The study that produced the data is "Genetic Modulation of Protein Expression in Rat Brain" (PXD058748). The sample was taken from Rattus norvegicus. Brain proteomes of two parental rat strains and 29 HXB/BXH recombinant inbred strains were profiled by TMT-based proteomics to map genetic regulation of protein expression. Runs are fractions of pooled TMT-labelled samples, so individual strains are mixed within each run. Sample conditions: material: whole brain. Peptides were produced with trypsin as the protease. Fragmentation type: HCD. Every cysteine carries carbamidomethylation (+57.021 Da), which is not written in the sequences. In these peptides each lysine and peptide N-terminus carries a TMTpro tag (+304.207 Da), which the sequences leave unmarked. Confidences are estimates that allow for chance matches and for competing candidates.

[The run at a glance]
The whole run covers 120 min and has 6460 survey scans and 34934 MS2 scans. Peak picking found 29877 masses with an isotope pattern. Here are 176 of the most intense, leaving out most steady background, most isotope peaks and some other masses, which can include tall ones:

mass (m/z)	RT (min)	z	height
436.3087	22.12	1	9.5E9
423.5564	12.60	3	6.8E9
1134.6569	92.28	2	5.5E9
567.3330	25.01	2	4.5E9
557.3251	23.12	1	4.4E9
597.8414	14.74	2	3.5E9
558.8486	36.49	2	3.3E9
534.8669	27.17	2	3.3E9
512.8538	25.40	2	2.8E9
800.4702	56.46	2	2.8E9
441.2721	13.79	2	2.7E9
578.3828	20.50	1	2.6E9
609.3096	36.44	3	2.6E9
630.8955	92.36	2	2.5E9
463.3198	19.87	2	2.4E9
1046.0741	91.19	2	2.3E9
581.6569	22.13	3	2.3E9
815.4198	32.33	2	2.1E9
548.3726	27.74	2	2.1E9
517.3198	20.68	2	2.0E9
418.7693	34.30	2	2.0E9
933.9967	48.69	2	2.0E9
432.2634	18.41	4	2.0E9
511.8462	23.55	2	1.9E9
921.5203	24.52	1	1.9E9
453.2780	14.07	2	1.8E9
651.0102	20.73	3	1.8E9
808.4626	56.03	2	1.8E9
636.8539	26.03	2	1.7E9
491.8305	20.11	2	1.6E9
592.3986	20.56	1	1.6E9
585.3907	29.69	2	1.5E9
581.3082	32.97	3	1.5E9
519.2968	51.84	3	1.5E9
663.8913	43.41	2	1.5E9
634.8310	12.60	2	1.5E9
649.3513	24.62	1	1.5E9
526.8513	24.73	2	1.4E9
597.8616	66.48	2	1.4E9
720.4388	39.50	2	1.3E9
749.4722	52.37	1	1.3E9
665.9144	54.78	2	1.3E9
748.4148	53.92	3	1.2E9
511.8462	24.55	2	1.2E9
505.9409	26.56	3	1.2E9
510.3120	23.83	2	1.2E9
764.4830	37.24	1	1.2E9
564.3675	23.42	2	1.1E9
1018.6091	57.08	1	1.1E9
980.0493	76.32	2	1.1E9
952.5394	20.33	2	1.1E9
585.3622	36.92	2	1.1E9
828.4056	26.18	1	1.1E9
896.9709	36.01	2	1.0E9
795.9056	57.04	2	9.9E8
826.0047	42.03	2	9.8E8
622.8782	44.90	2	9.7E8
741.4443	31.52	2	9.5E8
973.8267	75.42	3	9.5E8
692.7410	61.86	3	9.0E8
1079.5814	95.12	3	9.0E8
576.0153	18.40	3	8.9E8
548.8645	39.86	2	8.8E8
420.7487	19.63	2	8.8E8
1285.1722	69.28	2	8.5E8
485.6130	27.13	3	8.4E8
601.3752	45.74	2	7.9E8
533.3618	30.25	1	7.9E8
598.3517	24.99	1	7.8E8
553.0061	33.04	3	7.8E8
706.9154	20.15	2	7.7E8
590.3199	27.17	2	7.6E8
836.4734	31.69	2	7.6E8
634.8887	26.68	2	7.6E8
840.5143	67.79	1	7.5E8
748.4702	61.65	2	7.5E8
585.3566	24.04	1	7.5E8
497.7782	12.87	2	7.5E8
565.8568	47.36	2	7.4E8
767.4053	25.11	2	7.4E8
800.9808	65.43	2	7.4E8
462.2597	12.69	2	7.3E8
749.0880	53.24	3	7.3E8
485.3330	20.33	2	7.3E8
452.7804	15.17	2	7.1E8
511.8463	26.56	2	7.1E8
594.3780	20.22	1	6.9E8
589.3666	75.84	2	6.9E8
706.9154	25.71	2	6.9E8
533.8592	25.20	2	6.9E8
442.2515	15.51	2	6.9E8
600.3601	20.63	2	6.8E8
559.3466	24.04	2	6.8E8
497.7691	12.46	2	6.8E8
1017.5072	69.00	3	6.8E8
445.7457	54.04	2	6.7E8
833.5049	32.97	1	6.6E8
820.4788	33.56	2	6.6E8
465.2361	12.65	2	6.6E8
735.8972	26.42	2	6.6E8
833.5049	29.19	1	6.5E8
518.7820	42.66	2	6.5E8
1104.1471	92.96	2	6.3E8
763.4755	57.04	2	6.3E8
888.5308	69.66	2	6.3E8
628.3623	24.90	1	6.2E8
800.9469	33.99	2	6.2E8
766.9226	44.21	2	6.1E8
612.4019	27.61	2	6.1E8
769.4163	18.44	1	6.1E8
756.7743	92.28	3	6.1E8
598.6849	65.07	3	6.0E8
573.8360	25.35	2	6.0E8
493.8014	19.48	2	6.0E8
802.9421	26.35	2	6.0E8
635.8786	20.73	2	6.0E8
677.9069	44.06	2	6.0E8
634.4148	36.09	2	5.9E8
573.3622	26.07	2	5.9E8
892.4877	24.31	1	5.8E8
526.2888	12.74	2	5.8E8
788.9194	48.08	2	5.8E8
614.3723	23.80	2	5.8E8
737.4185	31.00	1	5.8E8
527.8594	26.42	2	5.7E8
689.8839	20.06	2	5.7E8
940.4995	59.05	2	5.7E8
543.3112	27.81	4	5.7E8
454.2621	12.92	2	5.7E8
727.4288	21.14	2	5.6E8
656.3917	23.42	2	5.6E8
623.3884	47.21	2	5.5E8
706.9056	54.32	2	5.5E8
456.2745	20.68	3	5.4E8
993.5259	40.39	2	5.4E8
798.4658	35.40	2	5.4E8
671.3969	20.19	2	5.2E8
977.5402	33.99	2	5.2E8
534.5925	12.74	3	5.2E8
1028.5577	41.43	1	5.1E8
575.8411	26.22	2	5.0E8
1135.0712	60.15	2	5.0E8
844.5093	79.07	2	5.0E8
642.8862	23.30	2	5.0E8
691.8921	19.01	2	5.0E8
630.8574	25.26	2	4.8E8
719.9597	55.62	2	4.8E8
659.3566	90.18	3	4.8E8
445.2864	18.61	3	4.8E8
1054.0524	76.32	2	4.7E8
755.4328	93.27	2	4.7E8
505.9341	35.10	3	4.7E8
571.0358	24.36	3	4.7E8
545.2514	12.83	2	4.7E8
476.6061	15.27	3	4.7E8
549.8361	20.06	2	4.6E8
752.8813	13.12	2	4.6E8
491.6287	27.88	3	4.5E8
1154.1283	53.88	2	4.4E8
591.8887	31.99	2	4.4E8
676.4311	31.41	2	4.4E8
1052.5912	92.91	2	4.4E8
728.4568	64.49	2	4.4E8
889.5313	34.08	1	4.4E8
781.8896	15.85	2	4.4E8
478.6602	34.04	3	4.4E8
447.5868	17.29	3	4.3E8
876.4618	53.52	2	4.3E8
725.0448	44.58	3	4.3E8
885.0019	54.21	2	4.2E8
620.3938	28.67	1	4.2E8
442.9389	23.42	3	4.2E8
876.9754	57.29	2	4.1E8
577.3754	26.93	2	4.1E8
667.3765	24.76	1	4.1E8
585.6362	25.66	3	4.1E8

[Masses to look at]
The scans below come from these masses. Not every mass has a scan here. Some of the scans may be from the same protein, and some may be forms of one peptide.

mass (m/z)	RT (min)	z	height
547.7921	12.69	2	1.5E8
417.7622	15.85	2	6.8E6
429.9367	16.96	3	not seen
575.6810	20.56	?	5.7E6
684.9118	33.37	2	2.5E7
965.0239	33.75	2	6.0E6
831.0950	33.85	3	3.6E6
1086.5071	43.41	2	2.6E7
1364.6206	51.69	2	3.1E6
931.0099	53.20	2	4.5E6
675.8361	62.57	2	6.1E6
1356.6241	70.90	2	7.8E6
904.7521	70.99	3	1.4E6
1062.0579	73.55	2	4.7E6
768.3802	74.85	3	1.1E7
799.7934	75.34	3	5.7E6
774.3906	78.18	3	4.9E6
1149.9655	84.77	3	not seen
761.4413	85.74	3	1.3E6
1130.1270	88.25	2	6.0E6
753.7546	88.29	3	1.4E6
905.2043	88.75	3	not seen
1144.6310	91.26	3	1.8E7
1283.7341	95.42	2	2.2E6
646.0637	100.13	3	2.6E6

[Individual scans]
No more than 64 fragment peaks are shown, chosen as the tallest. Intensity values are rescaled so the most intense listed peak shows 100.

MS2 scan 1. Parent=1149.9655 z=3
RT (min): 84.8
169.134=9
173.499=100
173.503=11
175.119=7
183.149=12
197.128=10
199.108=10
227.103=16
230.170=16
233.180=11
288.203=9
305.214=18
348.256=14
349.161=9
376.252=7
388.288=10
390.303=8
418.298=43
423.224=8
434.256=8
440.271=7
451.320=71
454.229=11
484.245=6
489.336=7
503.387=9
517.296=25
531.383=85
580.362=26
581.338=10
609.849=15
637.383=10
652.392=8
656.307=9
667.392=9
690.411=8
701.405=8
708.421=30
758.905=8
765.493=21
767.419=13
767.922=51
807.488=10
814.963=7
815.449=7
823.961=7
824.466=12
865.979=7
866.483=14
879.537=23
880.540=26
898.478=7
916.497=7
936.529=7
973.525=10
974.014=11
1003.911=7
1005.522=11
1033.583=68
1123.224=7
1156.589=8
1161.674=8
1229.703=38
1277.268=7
Best candidate: LIPHNPNAGLSDLM(ox)TNPIPVPEVQEK, 99%
Source protein: Ryanodine receptor 2 (Ryr2, B0LPN4)
Peak annotations:
internal PV-CO	169.134
internal PV	197.128
internal PE-CO	199.108
internal PE	227.103
intact tag	305.214
internal PHN	349.161
a1	390.303
b1	418.298
internal PVPE	423.224
b5++	440.271
y1	451.320
internal PEVQ	454.229
a2	503.387
y6++	517.296
b2	531.383
y2	580.362
b8++	581.338
b9++	609.849
y3-H2O	690.411
y3	708.421
b12-NH3++	758.905
b4	765.493
b12++	767.419
y4	807.488
b13-H2O++	814.963
b13-NH3++	815.449
b13++	823.961
b13++ 13C	824.466
b5	879.537
y5	936.529
y6	1033.583
b8	1161.674
y8	1229.703

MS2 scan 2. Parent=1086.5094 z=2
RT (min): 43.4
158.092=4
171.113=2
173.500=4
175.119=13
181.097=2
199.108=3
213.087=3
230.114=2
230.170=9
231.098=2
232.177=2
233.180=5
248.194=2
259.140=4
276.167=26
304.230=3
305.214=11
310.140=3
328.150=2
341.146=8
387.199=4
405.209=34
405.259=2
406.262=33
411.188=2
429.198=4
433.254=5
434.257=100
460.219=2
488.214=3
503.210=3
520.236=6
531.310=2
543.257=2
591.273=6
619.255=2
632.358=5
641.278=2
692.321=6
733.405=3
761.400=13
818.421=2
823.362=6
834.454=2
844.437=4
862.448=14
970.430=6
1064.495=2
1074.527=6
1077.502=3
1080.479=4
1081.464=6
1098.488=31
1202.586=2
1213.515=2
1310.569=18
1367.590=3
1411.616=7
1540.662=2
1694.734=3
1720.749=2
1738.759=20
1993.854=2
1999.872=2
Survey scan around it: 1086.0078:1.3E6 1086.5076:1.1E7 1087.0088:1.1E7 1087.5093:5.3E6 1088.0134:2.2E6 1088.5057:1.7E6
Best candidate: EPTETPDQFMTADETR, 99%
Source protein: CD44 antigen (Cd44, P26051)
Peak annotations:
y1-NH3	158.092
internal PT-CO	171.113
y1	175.119
internal PT-H2O	181.097
internal PT	199.108
internal PD	213.087
internal TE	231.098
y2-NH3	259.140
y2	276.167
intact tag	305.214
internal PTE-H2O	310.140
internal PTE	328.150
internal PDQ	341.146
y3-H2O	387.199
y3	405.209
a1	406.262
internal PTET	429.198
b1	434.257
internal PDQF	488.214
y4-NH3	503.210
y4	520.236
b2	531.310
y5	591.273
internal PDQFM	619.255
b3	632.358
internal PTETPD	641.278
y6	692.321
a4	733.405
b4	761.400
y7	823.362
a5	834.454
b5-H2O	844.437
b5	862.448
y8	970.430
b7	1074.527
p-H2O++	1077.502
y9-H2O	1080.479
y9-NH3	1081.464
y9	1098.488
b8	1202.586
y10	1213.515
y11	1310.569
y12	1411.616
y13	1540.662
y15-H2O	1720.749
y15	1738.759

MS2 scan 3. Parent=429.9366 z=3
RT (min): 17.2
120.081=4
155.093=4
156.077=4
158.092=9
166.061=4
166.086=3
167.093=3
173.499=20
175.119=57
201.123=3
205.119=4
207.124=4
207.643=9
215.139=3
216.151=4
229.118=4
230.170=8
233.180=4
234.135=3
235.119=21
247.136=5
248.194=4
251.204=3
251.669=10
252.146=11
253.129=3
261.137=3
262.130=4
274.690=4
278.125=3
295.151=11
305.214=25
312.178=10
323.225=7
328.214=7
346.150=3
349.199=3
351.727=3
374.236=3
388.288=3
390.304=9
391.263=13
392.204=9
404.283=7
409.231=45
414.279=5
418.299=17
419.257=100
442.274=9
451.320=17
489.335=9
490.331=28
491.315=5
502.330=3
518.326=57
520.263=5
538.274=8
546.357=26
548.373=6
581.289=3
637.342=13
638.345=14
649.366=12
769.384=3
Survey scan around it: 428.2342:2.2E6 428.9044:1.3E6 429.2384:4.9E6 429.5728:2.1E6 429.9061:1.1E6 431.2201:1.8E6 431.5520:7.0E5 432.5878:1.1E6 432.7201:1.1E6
Best candidate: LAGHGPK, 30%
Source protein: Glycogen debranching enzyme (Agl, A6HVA9), if the peptide is right
Peak annotations:
y2++	274.690
intact tag	305.214
a1	390.304
b1	418.299
y1	451.320
b2	489.335
b3	546.357
y2	548.373

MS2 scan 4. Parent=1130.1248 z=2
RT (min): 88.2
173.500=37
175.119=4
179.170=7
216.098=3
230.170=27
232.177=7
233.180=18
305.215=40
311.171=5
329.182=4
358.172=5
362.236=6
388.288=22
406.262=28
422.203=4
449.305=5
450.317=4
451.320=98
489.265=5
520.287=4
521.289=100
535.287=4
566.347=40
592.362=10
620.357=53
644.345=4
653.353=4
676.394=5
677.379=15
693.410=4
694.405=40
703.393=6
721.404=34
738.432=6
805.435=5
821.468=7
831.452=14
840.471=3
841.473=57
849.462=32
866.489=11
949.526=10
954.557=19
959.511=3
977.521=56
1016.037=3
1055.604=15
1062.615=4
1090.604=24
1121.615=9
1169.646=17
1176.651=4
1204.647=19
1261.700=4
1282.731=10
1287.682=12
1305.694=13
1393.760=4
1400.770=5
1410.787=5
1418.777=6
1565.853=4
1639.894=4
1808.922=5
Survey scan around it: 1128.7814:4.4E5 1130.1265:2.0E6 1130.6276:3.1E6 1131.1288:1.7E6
Best candidate: TDVTQQLNTLFQDK, 99%
Source protein: Apolipoprotein A-IV (Apoa4, P02651)
Peak annotations:
internal NT	216.098
intact tag	305.215
internal VTQ-H2O	311.171
internal VTQ	329.182
internal TQQ	358.172
b1	406.262
y1	451.320
b2	521.289
y2	566.347
a3	592.362
b3	620.357
y3-H2O	676.394
y3-NH3	677.379
a4	693.410
y3	694.405
b4-H2O	703.393
b4	721.404
a5	821.468
b5-H2O	831.452
y4	841.473
b5	849.462
a6	949.526
y5	954.557
b6-H2O	959.511
b6	977.521
y6	1055.604
a7	1062.615
b7	1090.604
p-NH3++	1121.615
y7	1169.646
a8	1176.651
b8	1204.647
y8	1282.731
b9-H2O	1287.682
b9	1305.694
y9-NH3	1393.760
b10-H2O	1400.770
y9	1410.787
b10	1418.777
b11	1565.853
y11	1639.894
b13	1808.922

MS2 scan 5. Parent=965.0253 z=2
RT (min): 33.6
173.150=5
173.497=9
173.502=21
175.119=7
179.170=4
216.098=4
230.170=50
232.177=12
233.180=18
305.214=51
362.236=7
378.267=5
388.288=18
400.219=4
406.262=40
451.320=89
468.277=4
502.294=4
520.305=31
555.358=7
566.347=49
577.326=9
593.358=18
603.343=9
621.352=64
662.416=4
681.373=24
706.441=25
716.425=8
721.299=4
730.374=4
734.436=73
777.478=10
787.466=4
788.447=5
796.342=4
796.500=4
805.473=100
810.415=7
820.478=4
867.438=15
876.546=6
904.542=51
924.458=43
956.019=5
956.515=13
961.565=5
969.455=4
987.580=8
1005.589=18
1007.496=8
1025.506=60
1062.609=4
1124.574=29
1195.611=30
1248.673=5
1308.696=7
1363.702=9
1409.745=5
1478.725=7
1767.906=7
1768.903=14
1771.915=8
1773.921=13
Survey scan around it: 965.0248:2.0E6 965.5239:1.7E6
Best candidate: TNTLAVTGGEDDK, 99%
Source protein: Angio-associated, migratory cell protein (Aamp, G3V7V2)
Peak annotations:
internal NT	216.098
intact tag	305.214
a1	378.267
internal NTLA	400.219
b1	406.262
y1	451.320
b2-H2O	502.294
b2	520.305
y2	566.347
a3	593.358
b3-H2O	603.343
b3	621.352
y3	681.373
a4	706.441
b4-H2O	716.425
b4	734.436
a5	777.478
b5-H2O	787.466
b5-NH3	788.447
b5	805.473
y4	810.415
y5	867.438
a6	876.546
b6	904.542
y6	924.458
p-H2O++	956.019
p-NH3++	956.515
b7-H2O	987.580
b7	1005.589
y7-H2O	1007.496
y7	1025.506
b8	1062.609
y8	1124.574
y9	1195.611
b10	1248.673
y10	1308.696
b11	1363.702
y11	1409.745
b12	1478.725

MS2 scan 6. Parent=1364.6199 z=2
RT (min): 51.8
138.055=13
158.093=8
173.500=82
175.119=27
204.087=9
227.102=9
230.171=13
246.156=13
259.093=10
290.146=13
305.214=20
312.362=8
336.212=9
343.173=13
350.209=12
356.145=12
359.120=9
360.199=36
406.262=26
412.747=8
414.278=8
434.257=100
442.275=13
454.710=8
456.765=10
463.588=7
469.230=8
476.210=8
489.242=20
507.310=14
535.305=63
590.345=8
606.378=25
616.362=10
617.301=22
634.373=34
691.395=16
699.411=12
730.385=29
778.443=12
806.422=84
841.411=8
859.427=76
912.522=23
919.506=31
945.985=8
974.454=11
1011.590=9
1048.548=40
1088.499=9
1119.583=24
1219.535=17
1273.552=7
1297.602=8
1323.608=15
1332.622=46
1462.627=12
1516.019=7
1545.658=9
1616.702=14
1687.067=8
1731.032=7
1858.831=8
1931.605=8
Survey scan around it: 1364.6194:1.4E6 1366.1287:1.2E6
Best candidate: ETVGDLEAM(ox)NEMNDELQENAR, 99%
Source protein: Dynactin subunit 1 (Dctn1, P28023)
Peak annotations:
y1-NH3	158.093
y1	175.119
y2	246.156
intact tag	305.214
y3-NH3	343.173
internal NDE	359.120
y3	360.199
a1	406.262
b1	434.257
y4	489.242
a2	507.310
b2	535.305
a3	606.378
b3-H2O	616.362
y5	617.301
b3	634.373
b4	691.395
y6	730.385
b5	806.422
y7-H2O	841.411
y7	859.427
b6	919.506
y8	974.454
b7	1048.548
y9	1088.499
b8	1119.583
y10	1219.535
p-CH4SO++	1332.622
y12	1462.627
y13-CH4SO	1545.658
y14-CH4SO	1616.702
y16-CH4SO	1858.831

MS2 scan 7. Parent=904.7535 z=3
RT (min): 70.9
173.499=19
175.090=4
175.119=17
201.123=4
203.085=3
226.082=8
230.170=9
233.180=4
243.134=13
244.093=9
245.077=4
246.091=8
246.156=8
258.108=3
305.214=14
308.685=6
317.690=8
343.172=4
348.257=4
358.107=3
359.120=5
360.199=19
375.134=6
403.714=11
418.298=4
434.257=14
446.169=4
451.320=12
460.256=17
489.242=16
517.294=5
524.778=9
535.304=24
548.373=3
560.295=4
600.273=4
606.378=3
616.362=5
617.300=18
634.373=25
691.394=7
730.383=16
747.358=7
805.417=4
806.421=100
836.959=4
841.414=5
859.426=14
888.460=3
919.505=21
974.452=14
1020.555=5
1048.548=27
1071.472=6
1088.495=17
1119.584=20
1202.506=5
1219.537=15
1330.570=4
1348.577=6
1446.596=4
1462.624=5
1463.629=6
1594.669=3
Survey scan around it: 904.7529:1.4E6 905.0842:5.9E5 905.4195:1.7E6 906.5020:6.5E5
Relative to scan 6, this peptide measures about 15.99 Da lighter. Shared peaks include that scan's y4, y5, y6, y7, y8, y9, y10 and y12.
Best candidate: ETVGDLEAMNEMNDELQENAR, 99%
Source protein: Dynactin subunit 1 (Dctn1, P28023)
Peak annotations:
internal AM-CO	175.090
y1	175.119
internal TV	201.123
internal AM	203.085
internal NE-H2O	226.082
internal LE	243.134
internal NE	244.093
internal DE	245.077
internal MN	246.091
y2	246.156
internal QE	258.108
intact tag	305.214
y3-NH3	343.172
internal NDE	359.120
y3	360.199
internal MNE	375.134
b1	434.257
internal EAMN	446.169
y4	489.242
b2-H2O	517.294
b2	535.304
y5-NH3	600.273
a3	606.378
b3-H2O	616.362
y5	617.300
b3	634.373
b4	691.394
y6	730.383
b5	806.421
y7-H2O	841.414
y7	859.426
b6	919.505
y8	974.452
a7	1020.555
b7	1048.548
y9-NH3	1071.472
y9	1088.495
b8	1119.584
y10-NH3	1202.506
y10	1219.537
y11-H2O	1330.570
y11	1348.577
y12	1462.624
y12 13C	1463.629

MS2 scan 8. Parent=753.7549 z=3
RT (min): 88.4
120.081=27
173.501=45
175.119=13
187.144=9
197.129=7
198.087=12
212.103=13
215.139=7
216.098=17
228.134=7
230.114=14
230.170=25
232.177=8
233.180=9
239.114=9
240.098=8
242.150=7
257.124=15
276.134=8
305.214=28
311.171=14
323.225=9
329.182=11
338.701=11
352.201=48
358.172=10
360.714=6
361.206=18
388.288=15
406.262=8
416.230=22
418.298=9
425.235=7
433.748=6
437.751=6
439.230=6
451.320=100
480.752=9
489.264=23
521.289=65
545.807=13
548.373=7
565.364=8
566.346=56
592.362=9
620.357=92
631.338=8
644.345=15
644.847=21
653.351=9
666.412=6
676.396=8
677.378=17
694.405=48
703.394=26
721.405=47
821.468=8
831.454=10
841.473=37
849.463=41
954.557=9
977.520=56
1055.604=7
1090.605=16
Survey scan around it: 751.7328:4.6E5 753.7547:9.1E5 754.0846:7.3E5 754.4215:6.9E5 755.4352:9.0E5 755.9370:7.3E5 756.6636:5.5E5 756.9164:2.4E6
Same neutral mass as scan 4, in a different charge state and at about the same time. Recurring here: scan 4's b6, b7, y1, y2, y3, y4, y5 and y6.
Best candidate: TDVTQQLNTLFQDK, 99%
Source protein: Apolipoprotein A-IV (Apoa4, P02651)
Peak annotations:
imm F	120.081
internal TL-CO	187.144
internal TL-H2O	197.129
internal NT-H2O	198.087
internal TQ-H2O	212.103
internal TL	215.139
internal NT	216.098
internal LN	228.134
internal TQ	230.114
internal QL	242.150
internal QQ	257.124
internal FQ	276.134
intact tag	305.214
internal VTQ-H2O	311.171
internal VTQ	329.182
y3-H2O++	338.701
internal TQQ	358.172
b1	406.262
y1	451.320
b2	521.289
y2	566.346
a3	592.362
b3	620.357
y3-H2O	676.396
y3-NH3	677.378
y3	694.405
b4-H2O	703.394
b4	721.405
a5	821.468
b5-H2O	831.454
y4	841.473
b5	849.463
y5	954.557
b6	977.520
y6	1055.604
b7	1090.605

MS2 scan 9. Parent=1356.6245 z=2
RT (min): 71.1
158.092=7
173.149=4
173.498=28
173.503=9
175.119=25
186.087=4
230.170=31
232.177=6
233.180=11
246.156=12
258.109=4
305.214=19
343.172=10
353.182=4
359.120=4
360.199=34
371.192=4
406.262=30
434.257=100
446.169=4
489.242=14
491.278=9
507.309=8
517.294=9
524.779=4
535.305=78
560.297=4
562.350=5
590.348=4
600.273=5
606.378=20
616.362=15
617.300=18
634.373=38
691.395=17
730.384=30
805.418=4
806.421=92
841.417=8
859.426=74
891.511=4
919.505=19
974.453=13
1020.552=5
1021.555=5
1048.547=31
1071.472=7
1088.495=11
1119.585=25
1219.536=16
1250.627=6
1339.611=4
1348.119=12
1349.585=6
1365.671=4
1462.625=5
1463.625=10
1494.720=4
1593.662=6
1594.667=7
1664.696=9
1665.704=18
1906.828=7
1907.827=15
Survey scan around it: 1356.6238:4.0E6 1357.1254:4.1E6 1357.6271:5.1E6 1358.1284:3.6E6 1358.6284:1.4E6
The same neutral mass as scan 7, at another charge and at about the same time. Recurring here: that scan's y4, y5, y6, y7, y8, y9, y10 and y12.
Best candidate: ETVGDLEAMNEMNDELQENAR, 99%
Source protein: Dynactin subunit 1 (Dctn1, P28023)
Peak annotations:
y1-NH3	158.092
y1	175.119
internal NA	186.087
y2	246.156
internal QE	258.109
intact tag	305.214
y3-NH3	343.172
internal ELQ-H2O	353.182
internal NDE	359.120
y3	360.199
internal ELQ	371.192
a1	406.262
b1	434.257
internal EAMN	446.169
y4	489.242
a2	507.309
b2-H2O	517.294
b2	535.305
y5-NH3	600.273
a3	606.378
b3-H2O	616.362
y5	617.300
b3	634.373
b4	691.395
y6	730.384
b5	806.421
y7-H2O	841.417
y7	859.426
a6	891.511
b6	919.505
y8	974.453
a7	1020.552
a7 13C	1021.555
b7	1048.547
y9-NH3	1071.472
y9	1088.495
b8	1119.585
y10	1219.536
b9	1250.627
p-NH3++	1348.119
y12	1462.625
y13	1593.662
y13 13C	1594.667
y14	1664.696
y14 13C	1665.704
y16	1906.828
y16 13C	1907.827

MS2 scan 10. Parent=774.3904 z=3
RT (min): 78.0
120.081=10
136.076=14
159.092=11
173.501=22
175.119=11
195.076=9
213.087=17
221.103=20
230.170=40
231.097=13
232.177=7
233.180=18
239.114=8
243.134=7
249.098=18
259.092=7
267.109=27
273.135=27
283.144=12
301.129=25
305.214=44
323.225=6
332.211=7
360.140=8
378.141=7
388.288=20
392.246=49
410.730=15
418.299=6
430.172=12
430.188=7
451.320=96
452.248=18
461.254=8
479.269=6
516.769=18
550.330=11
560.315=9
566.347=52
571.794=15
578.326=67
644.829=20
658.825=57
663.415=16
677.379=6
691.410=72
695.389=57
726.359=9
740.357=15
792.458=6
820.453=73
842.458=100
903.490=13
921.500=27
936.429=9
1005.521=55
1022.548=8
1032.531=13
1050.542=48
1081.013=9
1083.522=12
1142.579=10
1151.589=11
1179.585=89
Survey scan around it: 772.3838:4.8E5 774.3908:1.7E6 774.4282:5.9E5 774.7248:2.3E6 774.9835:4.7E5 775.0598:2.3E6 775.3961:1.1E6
Best candidate: SWIETEEHYFEDK, 99%
Source protein: Ryanodine receptor 2 (Ryr2, B0LPN4)
Peak annotations:
imm F	120.081
imm Y	136.076
imm W	159.092
internal ET-H2O	213.087
internal ET	231.097
internal EH-CO	239.114
internal IE	243.134
internal EH-H2O	249.098
internal EE	259.092
internal EH	267.109
internal HY-CO	273.135
internal HY	301.129
intact tag	305.214
internal ETE	360.140
b1	392.246
internal EHY	430.172
y1	451.320
a2	550.330
b2-H2O	560.315
y2	566.347
y6++	571.794
b2	578.326
b8++	658.825
a3	663.415
y3-H2O	677.379
b3	691.410
y3	695.389
b9++	740.357
a4	792.458
b4	820.453
y4	842.458
b5-H2O	903.490
b5	921.500
y5	1005.521
a6	1022.548
b6-H2O	1032.531
b6	1050.542
y6	1142.579
a7	1151.589
b7	1179.585

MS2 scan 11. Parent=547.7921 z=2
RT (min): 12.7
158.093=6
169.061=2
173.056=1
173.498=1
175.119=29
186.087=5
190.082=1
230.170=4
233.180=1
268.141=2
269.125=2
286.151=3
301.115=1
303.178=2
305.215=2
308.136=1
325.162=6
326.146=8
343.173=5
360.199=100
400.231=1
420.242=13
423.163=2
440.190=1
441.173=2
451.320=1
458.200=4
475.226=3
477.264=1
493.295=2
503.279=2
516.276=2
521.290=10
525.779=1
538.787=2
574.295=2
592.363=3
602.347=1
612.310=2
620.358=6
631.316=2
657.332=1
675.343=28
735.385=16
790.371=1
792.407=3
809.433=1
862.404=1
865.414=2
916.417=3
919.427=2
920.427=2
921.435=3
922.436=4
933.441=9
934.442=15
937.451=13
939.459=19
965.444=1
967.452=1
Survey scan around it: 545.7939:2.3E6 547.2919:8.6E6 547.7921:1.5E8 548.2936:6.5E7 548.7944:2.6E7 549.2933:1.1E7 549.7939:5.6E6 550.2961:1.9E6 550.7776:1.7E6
Best candidate: DTVDGQR, 99%
Source protein: GRIP1-associated protein 1 (Gripap1, Q9JHZ4)
Peak annotations:
y1-NH3	158.093
internal DG	173.056
y1	175.119
internal GQ	186.087
y2-NH3	286.151
internal DGQ	301.115
y2	303.178
intact tag	305.215
y3-NH3	343.173
y3	360.199
b1	420.242
y4-NH3	458.200
y4	475.226
a2	493.295
b2-H2O	503.279
b2	521.290
p-H2O++	538.787
y5	574.295
a3	592.363
b3-H2O	602.347
b3	620.358
y6-H2O	657.332
y6	675.343
b4	735.385
b5	792.407

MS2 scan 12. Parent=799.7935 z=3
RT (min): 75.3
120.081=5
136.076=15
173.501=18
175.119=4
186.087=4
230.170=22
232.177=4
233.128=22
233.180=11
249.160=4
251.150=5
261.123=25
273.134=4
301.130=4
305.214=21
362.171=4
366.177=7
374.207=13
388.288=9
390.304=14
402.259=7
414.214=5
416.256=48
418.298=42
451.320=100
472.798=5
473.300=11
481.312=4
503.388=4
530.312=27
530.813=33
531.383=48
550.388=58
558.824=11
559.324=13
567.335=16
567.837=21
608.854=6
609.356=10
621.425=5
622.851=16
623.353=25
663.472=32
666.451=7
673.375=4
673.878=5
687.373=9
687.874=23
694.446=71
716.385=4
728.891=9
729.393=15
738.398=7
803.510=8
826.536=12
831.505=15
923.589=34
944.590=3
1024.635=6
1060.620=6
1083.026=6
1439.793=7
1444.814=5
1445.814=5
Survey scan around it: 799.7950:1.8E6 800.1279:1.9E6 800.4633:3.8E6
Best candidate: IIYHLDGQETPYLVK, 99%
Source protein: Dishevelled segment polarity protein 3 (Dvl3, A0A8I6GKX7)
Peak annotations:
imm Y	136.076
internal GQ	186.087
internal PY-CO	233.128
internal HL	251.150
internal PY	261.123
internal YH-CO	273.134
internal YH	301.130
intact tag	305.214
internal TPY	362.171
internal HLD	366.177
internal PYL	374.207
a1	390.304
internal IYH	414.214
b4++	416.256
b1	418.298
y1	451.320
b5++	472.798
a2	503.388
b6++	530.312
b6++ 13C	530.813
b2	531.383
y2	550.388
b7++	558.824
b7++ 13C	559.324
b8++	622.851
y3	663.472
a3	666.451
b9++	687.373
b3	694.446
b10-H2O++	728.891
b10-H2O++ 13C	729.393
a4	803.510
y4	826.536
b4	831.505
y5	923.589
b5	944.590
y6	1024.635

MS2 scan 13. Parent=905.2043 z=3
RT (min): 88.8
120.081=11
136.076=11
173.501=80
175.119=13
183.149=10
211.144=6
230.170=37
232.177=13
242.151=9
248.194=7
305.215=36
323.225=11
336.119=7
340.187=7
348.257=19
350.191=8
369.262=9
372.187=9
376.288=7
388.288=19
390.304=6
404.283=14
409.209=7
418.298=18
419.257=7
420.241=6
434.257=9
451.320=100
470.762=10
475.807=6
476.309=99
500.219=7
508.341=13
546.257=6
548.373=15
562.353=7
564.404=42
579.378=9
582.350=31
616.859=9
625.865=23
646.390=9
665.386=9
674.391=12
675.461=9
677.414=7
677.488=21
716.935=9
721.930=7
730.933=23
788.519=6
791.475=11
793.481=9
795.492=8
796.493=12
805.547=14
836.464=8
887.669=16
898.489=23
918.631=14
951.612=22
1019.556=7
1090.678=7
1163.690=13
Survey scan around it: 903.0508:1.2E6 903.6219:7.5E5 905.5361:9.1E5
Best candidate: KVDPDSPLYGDLQLLK, 99%
Source protein: Ubiquitin-conjugating enzyme E2 Q2 (Ube2q2l, A6JZZ5)
Peak annotations:
imm Y	136.076
internal PL-CO	183.149
internal PL	211.144
internal LQ	242.151
intact tag	305.215
internal YGD	336.119
b1++	369.262
y1	451.320
b3++	476.309
internal PLYGD	546.257
y2	564.404
b5++	582.350
b6-H2O++	616.859
b6++	625.865
b7-H2O++	665.386
b7++	674.391
y3	677.488
b8-H2O++	721.930
b8++	730.933
y4-NH3	788.519
y4	805.547
b11++	898.489
y5	918.631
b3	951.612
y7	1090.678
b5	1163.690

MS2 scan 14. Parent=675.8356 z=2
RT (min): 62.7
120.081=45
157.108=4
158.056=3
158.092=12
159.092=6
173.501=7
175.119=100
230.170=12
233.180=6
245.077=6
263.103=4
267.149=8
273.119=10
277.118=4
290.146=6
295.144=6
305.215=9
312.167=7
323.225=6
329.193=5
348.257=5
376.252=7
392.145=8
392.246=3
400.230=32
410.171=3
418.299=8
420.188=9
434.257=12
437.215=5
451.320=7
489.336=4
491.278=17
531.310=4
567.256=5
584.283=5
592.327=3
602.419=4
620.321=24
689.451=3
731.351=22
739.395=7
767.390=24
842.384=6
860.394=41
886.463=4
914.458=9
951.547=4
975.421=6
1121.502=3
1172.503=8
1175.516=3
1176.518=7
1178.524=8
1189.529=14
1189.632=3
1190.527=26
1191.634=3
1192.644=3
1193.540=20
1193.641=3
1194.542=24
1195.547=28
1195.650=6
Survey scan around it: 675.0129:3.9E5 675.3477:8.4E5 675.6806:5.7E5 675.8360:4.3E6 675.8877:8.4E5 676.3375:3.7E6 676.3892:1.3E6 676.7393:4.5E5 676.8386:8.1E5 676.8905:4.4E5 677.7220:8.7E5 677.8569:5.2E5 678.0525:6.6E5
Best candidate: ADEFFFDR, 99%
Source protein: Voltage-gated potassium channel KCNC1 (Kcnc1, P25122)
Peak annotations:
imm F	120.081
y1-H2O	157.108
y1-NH3	158.092
y1	175.119
internal DE	245.077
internal FD	263.103
internal FF-CO	267.149
y2-NH3	273.119
internal EF	277.118
y2	290.146
internal FF	295.144
intact tag	305.215
a1	348.257
b1	376.252
internal DEF	392.145
internal FFD	410.171
y3-NH3	420.188
y3	437.215
b2	491.278
y4-NH3	567.256
y4	584.283
a3	592.327
b3	620.321
y5	731.351
a4	739.395
b4	767.390
y6-H2O	842.384
y6	860.394
a5	886.463
b5	914.458
y7	975.421

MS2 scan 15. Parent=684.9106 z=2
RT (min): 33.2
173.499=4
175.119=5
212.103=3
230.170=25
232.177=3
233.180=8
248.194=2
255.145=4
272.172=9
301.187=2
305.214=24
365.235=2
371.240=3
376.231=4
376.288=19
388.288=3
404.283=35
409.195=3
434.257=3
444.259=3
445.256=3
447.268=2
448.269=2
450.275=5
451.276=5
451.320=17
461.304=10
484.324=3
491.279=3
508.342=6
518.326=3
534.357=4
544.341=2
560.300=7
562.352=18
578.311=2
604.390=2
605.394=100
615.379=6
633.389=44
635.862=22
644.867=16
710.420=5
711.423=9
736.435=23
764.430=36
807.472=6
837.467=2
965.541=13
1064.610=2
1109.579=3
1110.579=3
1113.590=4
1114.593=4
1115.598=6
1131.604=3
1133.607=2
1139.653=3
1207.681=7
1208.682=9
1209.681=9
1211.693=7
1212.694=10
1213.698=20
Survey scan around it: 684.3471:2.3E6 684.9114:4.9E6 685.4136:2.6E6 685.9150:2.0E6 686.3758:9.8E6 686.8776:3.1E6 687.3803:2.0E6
Best candidate: VGTAMPGK, 99%
Source protein: 1,4-alpha-glucan branching enzyme (Gbe1, A0A0G2JTB2)
Peak annotations:
intact tag	305.214
a1	376.288
b1	404.283
y1	451.320
b2	461.304
y2	508.342
a3	534.357
b3-H2O	544.341
b3	562.352
y3	605.394
b4-H2O	615.379
b4	633.389
y4	736.435
b5	764.430
y5	807.472
y7	965.541

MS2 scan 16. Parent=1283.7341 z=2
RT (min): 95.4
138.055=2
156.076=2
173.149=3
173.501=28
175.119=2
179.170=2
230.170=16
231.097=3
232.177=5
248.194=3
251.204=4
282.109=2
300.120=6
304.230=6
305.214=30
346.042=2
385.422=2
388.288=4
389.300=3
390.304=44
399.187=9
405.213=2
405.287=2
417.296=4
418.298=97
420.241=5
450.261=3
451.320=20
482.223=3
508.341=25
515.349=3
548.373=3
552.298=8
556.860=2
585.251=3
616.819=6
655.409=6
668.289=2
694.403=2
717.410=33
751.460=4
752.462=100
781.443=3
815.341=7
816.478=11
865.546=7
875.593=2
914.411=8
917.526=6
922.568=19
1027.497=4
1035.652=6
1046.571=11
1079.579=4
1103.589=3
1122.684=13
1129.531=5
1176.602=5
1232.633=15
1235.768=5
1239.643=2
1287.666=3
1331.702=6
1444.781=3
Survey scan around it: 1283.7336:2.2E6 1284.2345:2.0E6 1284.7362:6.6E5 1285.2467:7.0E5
Best candidate: LPSDVTEGEVISLGLPFGK, 99%
Source protein: Polypyrimidine tract-binding protein 1 (Ptbp1, Q00438)
Peak annotations:
internal TE	231.097
internal PSD-H2O	282.109
internal PSD	300.120
intact tag	305.214
a1	390.304
internal PSDV	399.187
b1	418.298
y1	451.320
y2	508.341
b2	515.349
y3	655.409
b4	717.410
y4	752.462
b5	816.478
y5	865.546
b6	917.526
y6	922.568
y7	1035.652
b7	1046.571
b8	1103.589
y8	1122.684
b9	1232.633
y9	1235.768
b10	1331.702
b11	1444.781

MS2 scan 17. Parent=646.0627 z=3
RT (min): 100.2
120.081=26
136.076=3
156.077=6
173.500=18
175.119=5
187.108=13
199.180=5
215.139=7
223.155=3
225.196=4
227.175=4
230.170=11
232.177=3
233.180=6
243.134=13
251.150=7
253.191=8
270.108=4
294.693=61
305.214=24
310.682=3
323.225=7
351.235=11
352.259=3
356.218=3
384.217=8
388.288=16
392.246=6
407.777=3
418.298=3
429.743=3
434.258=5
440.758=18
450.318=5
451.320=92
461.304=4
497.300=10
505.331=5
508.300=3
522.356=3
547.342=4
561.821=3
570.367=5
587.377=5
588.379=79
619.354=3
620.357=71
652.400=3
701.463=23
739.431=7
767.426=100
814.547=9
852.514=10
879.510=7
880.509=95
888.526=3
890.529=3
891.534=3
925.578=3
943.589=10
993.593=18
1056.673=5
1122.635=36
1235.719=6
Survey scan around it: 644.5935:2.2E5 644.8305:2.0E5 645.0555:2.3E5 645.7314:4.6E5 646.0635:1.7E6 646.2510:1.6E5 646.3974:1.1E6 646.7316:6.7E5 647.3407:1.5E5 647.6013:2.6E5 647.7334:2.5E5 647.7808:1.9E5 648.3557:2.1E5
Best candidate: SLDFLIELLHK, 99%
Source protein: Dynactin subunit 1 (Dctn1, P28023)
Peak annotations:
imm F	120.081
internal LI-CO	199.180
internal IE-CO	215.139
internal LH-CO	223.155
internal LI	227.175
internal IE	243.134
internal LH	251.150
y2++	294.693
intact tag	305.214
y3++	351.235
internal LIE	356.218
b1	392.246
y4++	407.777
y1	451.320
b2	505.331
y2-H2O	570.367
y2	588.379
b3	620.357
y3	701.463
a4	739.431
b4	767.426
y4	814.547
a5	852.514
b5	880.509
y5-H2O	925.578
y5	943.589
b6	993.593
y6	1056.673
b7	1122.635
b8	1235.719

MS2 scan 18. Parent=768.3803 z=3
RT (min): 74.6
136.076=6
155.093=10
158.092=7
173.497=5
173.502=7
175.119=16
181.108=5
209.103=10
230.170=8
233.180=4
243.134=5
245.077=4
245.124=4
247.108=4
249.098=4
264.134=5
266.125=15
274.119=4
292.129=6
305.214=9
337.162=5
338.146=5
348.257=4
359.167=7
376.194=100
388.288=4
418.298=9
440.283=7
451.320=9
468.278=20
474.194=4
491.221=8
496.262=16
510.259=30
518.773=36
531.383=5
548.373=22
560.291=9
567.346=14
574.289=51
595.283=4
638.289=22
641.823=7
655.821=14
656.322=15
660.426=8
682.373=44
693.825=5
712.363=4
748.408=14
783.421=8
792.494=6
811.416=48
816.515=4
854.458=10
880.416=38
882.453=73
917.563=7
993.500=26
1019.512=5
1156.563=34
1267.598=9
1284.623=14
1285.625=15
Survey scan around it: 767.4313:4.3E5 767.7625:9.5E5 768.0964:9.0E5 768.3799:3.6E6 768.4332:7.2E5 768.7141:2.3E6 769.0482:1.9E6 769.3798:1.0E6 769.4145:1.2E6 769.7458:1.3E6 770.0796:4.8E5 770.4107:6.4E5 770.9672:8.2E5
Best candidate: YVDEAHQYILEFDGGSR, 99%
Source protein: Ryanodine receptor 2 (Ryr2, B0LPN4)
Peak annotations:
imm Y	136.076
y1-NH3	158.092
y1	175.119
internal AH-CO	181.108
internal AH	209.103
internal LE	243.134
internal DE	245.077
y2-NH3	245.124
internal QY-CO	264.134
internal HQ	266.125
internal QY	292.129
intact tag	305.214
internal AHQ	337.162
internal EAH	338.146
y4-NH3	359.167
y4	376.194
a1	440.283
b1	468.278
y5-NH3	474.194
y5	491.221
b6++	510.259
b2	567.346
b7++	574.289
y6	638.289
b8++	655.821
b8++ 13C	656.322
b3	682.373
b9++	712.363
a4	783.421
b4	811.416
a5	854.458
y8	880.416
b5	882.453
y9	993.500
b6	1019.512
y10	1156.563
y11-NH3	1267.598
y11	1284.623
y11 13C	1285.625

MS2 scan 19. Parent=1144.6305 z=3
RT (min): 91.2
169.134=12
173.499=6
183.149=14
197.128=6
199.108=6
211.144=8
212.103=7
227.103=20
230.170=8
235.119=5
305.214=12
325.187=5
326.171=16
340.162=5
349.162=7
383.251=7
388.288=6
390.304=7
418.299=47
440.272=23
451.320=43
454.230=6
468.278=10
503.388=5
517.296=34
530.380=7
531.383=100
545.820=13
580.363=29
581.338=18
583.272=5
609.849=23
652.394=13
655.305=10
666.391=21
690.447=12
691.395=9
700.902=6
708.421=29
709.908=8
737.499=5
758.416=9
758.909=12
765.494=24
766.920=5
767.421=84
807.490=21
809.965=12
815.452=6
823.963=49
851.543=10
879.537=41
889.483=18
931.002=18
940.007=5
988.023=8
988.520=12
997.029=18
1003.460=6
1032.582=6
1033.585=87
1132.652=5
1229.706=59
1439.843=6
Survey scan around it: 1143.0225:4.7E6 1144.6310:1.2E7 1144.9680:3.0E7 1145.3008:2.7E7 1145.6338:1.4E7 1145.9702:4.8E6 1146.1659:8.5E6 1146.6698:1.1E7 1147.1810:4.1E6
Compared with scan 1, the neutral mass is about 16.01 Da lighter. Shared peaks include that scan's b13++, y1, y2, y3, y4, y6, y6++ and y8.
Best candidate: LIPHNPNAGLSDLMTNPIPVPEVQEK, 99%
Source protein: Ryanodine receptor 2 (Ryr2, B0LPN4)
Peak annotations:
internal PV-CO	169.134
internal IP-CO	183.149
internal PV	197.128
internal PE-CO	199.108
internal IP	211.144
internal NP	212.103
internal PE	227.103
internal PH	235.119
intact tag	305.214
internal NPI	325.187
internal VPE	326.171
internal PNAG	340.162
internal PHN	349.162
b4++	383.251
a1	390.304
b1	418.299
b5++	440.272
y1	451.320
internal PEVQ	454.230
a2	503.388
y6++	517.296
b2	531.383
b7++	545.820
y2	580.363
b8++	581.338
internal PEVQE	583.272
b9++	609.849
b10++	666.391
y3-NH3	691.395
b11-H2O++	700.902
y3	708.421
b11++	709.908
a4	737.499
b12-H2O++	758.416
b12-NH3++	758.909
b4	765.494
b12++	767.421
y4	807.490
b13-NH3++	815.452
b13++	823.963
a5	851.543
b5	879.537
b14++	889.483
b15-H2O++	931.002
b15++	940.007
b16-H2O++	988.023
b16-NH3++	988.520
b16++	997.029
y6	1033.585
y7	1132.652
y8	1229.706
y10	1439.843

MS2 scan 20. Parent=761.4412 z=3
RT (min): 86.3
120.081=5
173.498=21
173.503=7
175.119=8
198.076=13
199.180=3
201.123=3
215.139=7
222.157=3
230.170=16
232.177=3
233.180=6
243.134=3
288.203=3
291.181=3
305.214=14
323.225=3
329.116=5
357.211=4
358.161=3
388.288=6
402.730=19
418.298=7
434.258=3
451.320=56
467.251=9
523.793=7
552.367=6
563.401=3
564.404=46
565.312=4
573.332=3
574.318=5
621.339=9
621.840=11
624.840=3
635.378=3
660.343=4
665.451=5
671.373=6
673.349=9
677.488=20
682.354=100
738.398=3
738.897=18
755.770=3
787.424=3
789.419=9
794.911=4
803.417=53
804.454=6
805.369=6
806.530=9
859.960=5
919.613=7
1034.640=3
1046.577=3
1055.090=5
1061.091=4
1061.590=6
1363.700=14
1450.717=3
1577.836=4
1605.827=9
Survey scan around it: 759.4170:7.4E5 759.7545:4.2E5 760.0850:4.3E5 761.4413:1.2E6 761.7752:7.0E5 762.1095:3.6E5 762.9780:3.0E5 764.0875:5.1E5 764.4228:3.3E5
Best candidate: ERVDELTTDLEILK, 99%
Source protein: Dynactin subunit 1 (Dctn1, P28023)
Peak annotations:
internal LT	215.139
internal EL	243.134
intact tag	305.214
internal DEL	358.161
b4++	402.730
b1	434.258
y1	451.320
b5++	467.251
b6++	523.793
y2	564.404
b7-H2O++	565.312
b2-NH3	573.332
b7++	574.318
b8++	624.840
b9-H2O++	673.349
y3	677.488
b9++	682.354
b10++	738.897
p-NH3+++	755.770
b4-NH3	787.424
b11-NH3++	794.911
b11++	803.417
b4	804.454
y4	806.530
b12++	859.960
y5	919.613
y6	1034.640
b6	1046.577
b9	1363.700
a11	1577.836
b11	1605.827

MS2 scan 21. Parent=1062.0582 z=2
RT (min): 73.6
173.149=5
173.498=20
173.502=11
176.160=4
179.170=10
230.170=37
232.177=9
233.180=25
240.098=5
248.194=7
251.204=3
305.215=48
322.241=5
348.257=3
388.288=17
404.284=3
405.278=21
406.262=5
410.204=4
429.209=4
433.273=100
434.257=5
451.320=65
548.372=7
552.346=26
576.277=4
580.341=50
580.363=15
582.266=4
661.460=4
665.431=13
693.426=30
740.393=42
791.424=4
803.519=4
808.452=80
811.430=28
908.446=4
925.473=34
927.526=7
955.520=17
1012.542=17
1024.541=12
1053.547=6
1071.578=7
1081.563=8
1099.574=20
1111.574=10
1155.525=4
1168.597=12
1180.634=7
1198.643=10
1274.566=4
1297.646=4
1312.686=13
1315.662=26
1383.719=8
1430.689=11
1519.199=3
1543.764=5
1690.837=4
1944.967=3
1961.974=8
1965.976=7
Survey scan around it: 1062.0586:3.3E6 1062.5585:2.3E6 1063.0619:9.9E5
Best candidate: QFLDFGSVNACEK, 99%
Source protein: [Pyruvate dehydrogenase (acetyl-transferring)] kinase isozyme 1, mitochondrial (Pdk1, Q63065)
Peak annotations:
intact tag	305.215
a1	405.278
b1	433.273
y1	451.320
a2	552.346
b2	580.341
y2	580.363
a3	665.431
b3	693.426
y3	740.393
b4-NH3	791.424
b4	808.452
y4	811.430
y5-NH3	908.446
y5	925.473
a5	927.526
b5	955.520
b6	1012.542
y6	1024.541
p-NH3++	1053.547
a7	1071.578
b7-H2O	1081.563
b7	1099.574
y7	1111.574
y8	1168.597
b8-H2O	1180.634
b8	1198.643
y9-H2O	1297.646
b9	1312.686
y9	1315.662
b10	1383.719
y10	1430.689
b11	1543.764
y12	1690.837

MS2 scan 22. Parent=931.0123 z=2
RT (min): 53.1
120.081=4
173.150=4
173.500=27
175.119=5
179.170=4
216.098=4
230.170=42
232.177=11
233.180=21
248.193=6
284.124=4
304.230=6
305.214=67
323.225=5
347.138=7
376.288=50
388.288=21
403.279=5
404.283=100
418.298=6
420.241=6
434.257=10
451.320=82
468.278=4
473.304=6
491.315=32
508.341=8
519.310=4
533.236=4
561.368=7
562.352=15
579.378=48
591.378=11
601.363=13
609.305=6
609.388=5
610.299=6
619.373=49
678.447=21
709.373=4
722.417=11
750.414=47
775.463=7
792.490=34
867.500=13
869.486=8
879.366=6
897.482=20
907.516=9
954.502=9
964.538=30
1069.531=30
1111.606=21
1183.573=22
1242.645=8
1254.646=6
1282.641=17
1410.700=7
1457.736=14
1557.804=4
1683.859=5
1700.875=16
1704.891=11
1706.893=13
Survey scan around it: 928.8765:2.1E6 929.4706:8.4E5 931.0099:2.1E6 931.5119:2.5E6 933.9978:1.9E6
Best candidate: VSQMFGDNVQK, 99%
Source protein: Apolipoprotein A-IV (Apoa4, P02651)
Peak annotations:
imm F	120.081
internal SQ	216.098
intact tag	305.214
internal SQM	347.138
a1	376.288
b1	404.283
y1	451.320
b2-H2O	473.304
b2	491.315
y2-H2O	561.368
y2-NH3	562.352
y2	579.378
a3	591.378
b3-H2O	601.363
b3	619.373
y3	678.447
a4	722.417
b4	750.414
y4-NH3	775.463
y4	792.490
a5	869.486
b5	897.482
y5	907.516
b6	954.502
y6	964.538
b7	1069.531
y7	1111.606
b8	1183.573
y8	1242.645
a9	1254.646
b9	1282.641
b10	1410.700
y10	1457.736

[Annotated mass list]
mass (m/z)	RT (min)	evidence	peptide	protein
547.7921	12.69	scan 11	DTVDGQR	Gripap1
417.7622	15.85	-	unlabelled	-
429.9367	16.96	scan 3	LAGHGPK (only a guess)	Agl, if the peptide is right
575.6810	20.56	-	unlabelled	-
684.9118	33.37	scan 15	VGTAMPGK	Gbe1
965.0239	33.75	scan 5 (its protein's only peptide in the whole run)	TNTLAVTGGEDDK	Aamp (rests on one peptide)
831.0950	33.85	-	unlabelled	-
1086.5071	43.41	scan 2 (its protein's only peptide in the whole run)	EPTETPDQFMTADETR	Cd44 (rests on one peptide)
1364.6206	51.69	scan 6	ETVGDLEAM(ox)NEMNDELQENAR	Dctn1
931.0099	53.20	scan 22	VSQMFGDNVQK	Apoa4
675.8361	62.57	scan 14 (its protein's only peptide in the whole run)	ADEFFFDR	Kcnc1 (rests on one peptide)
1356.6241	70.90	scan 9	ETVGDLEAMNEMNDELQENAR	Dctn1
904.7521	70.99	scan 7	ETVGDLEAMNEMNDELQENAR	Dctn1
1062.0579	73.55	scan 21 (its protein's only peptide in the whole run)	QFLDFGSVNACEK	Pdk1 (rests on one peptide)
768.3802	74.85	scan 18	YVDEAHQYILEFDGGSR	Ryr2
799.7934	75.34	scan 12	IIYHLDGQETPYLVK	Dvl3
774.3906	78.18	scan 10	SWIETEEHYFEDK	Ryr2
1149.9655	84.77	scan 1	LIPHNPNAGLSDLM(ox)TNPIPVPEVQEK	Ryr2
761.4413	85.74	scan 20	ERVDELTTDLEILK	Dctn1
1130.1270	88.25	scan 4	TDVTQQLNTLFQDK	Apoa4
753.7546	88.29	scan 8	TDVTQQLNTLFQDK	Apoa4
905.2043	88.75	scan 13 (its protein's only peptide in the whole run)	KVDPDSPLYGDLQLLK	Ube2q2l (rests on one peptide)
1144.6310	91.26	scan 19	LIPHNPNAGLSDLMTNPIPVPEVQEK	Ryr2
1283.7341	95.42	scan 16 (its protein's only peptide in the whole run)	LPSDVTEGEVISLGLPFGK	Ptbp1 (rests on one peptide)
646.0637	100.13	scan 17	SLDFLIELLHK	Dctn1

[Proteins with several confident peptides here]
- Scans 1, 10, 18 and 19: 3 peptides of Ryanodine receptor 2 (Ryr2, B0LPN4). These scans cover residues 2924-2940, 3607-3619 and 4381-4406 of its 4955 residues.
- Scans 4, 8 and 22: 2 peptides of Apolipoprotein A-IV (Apoa4, P02651). These scans cover residues 52-65 and 120-130 of its 391 residues.
- Scans 6, 7, 9, 17 and 20: 3 peptides of Dynactin subunit 1 (Dctn1, P28023). These scans cover residues 329-342, 458-478 and 697-707 of its 1280 residues.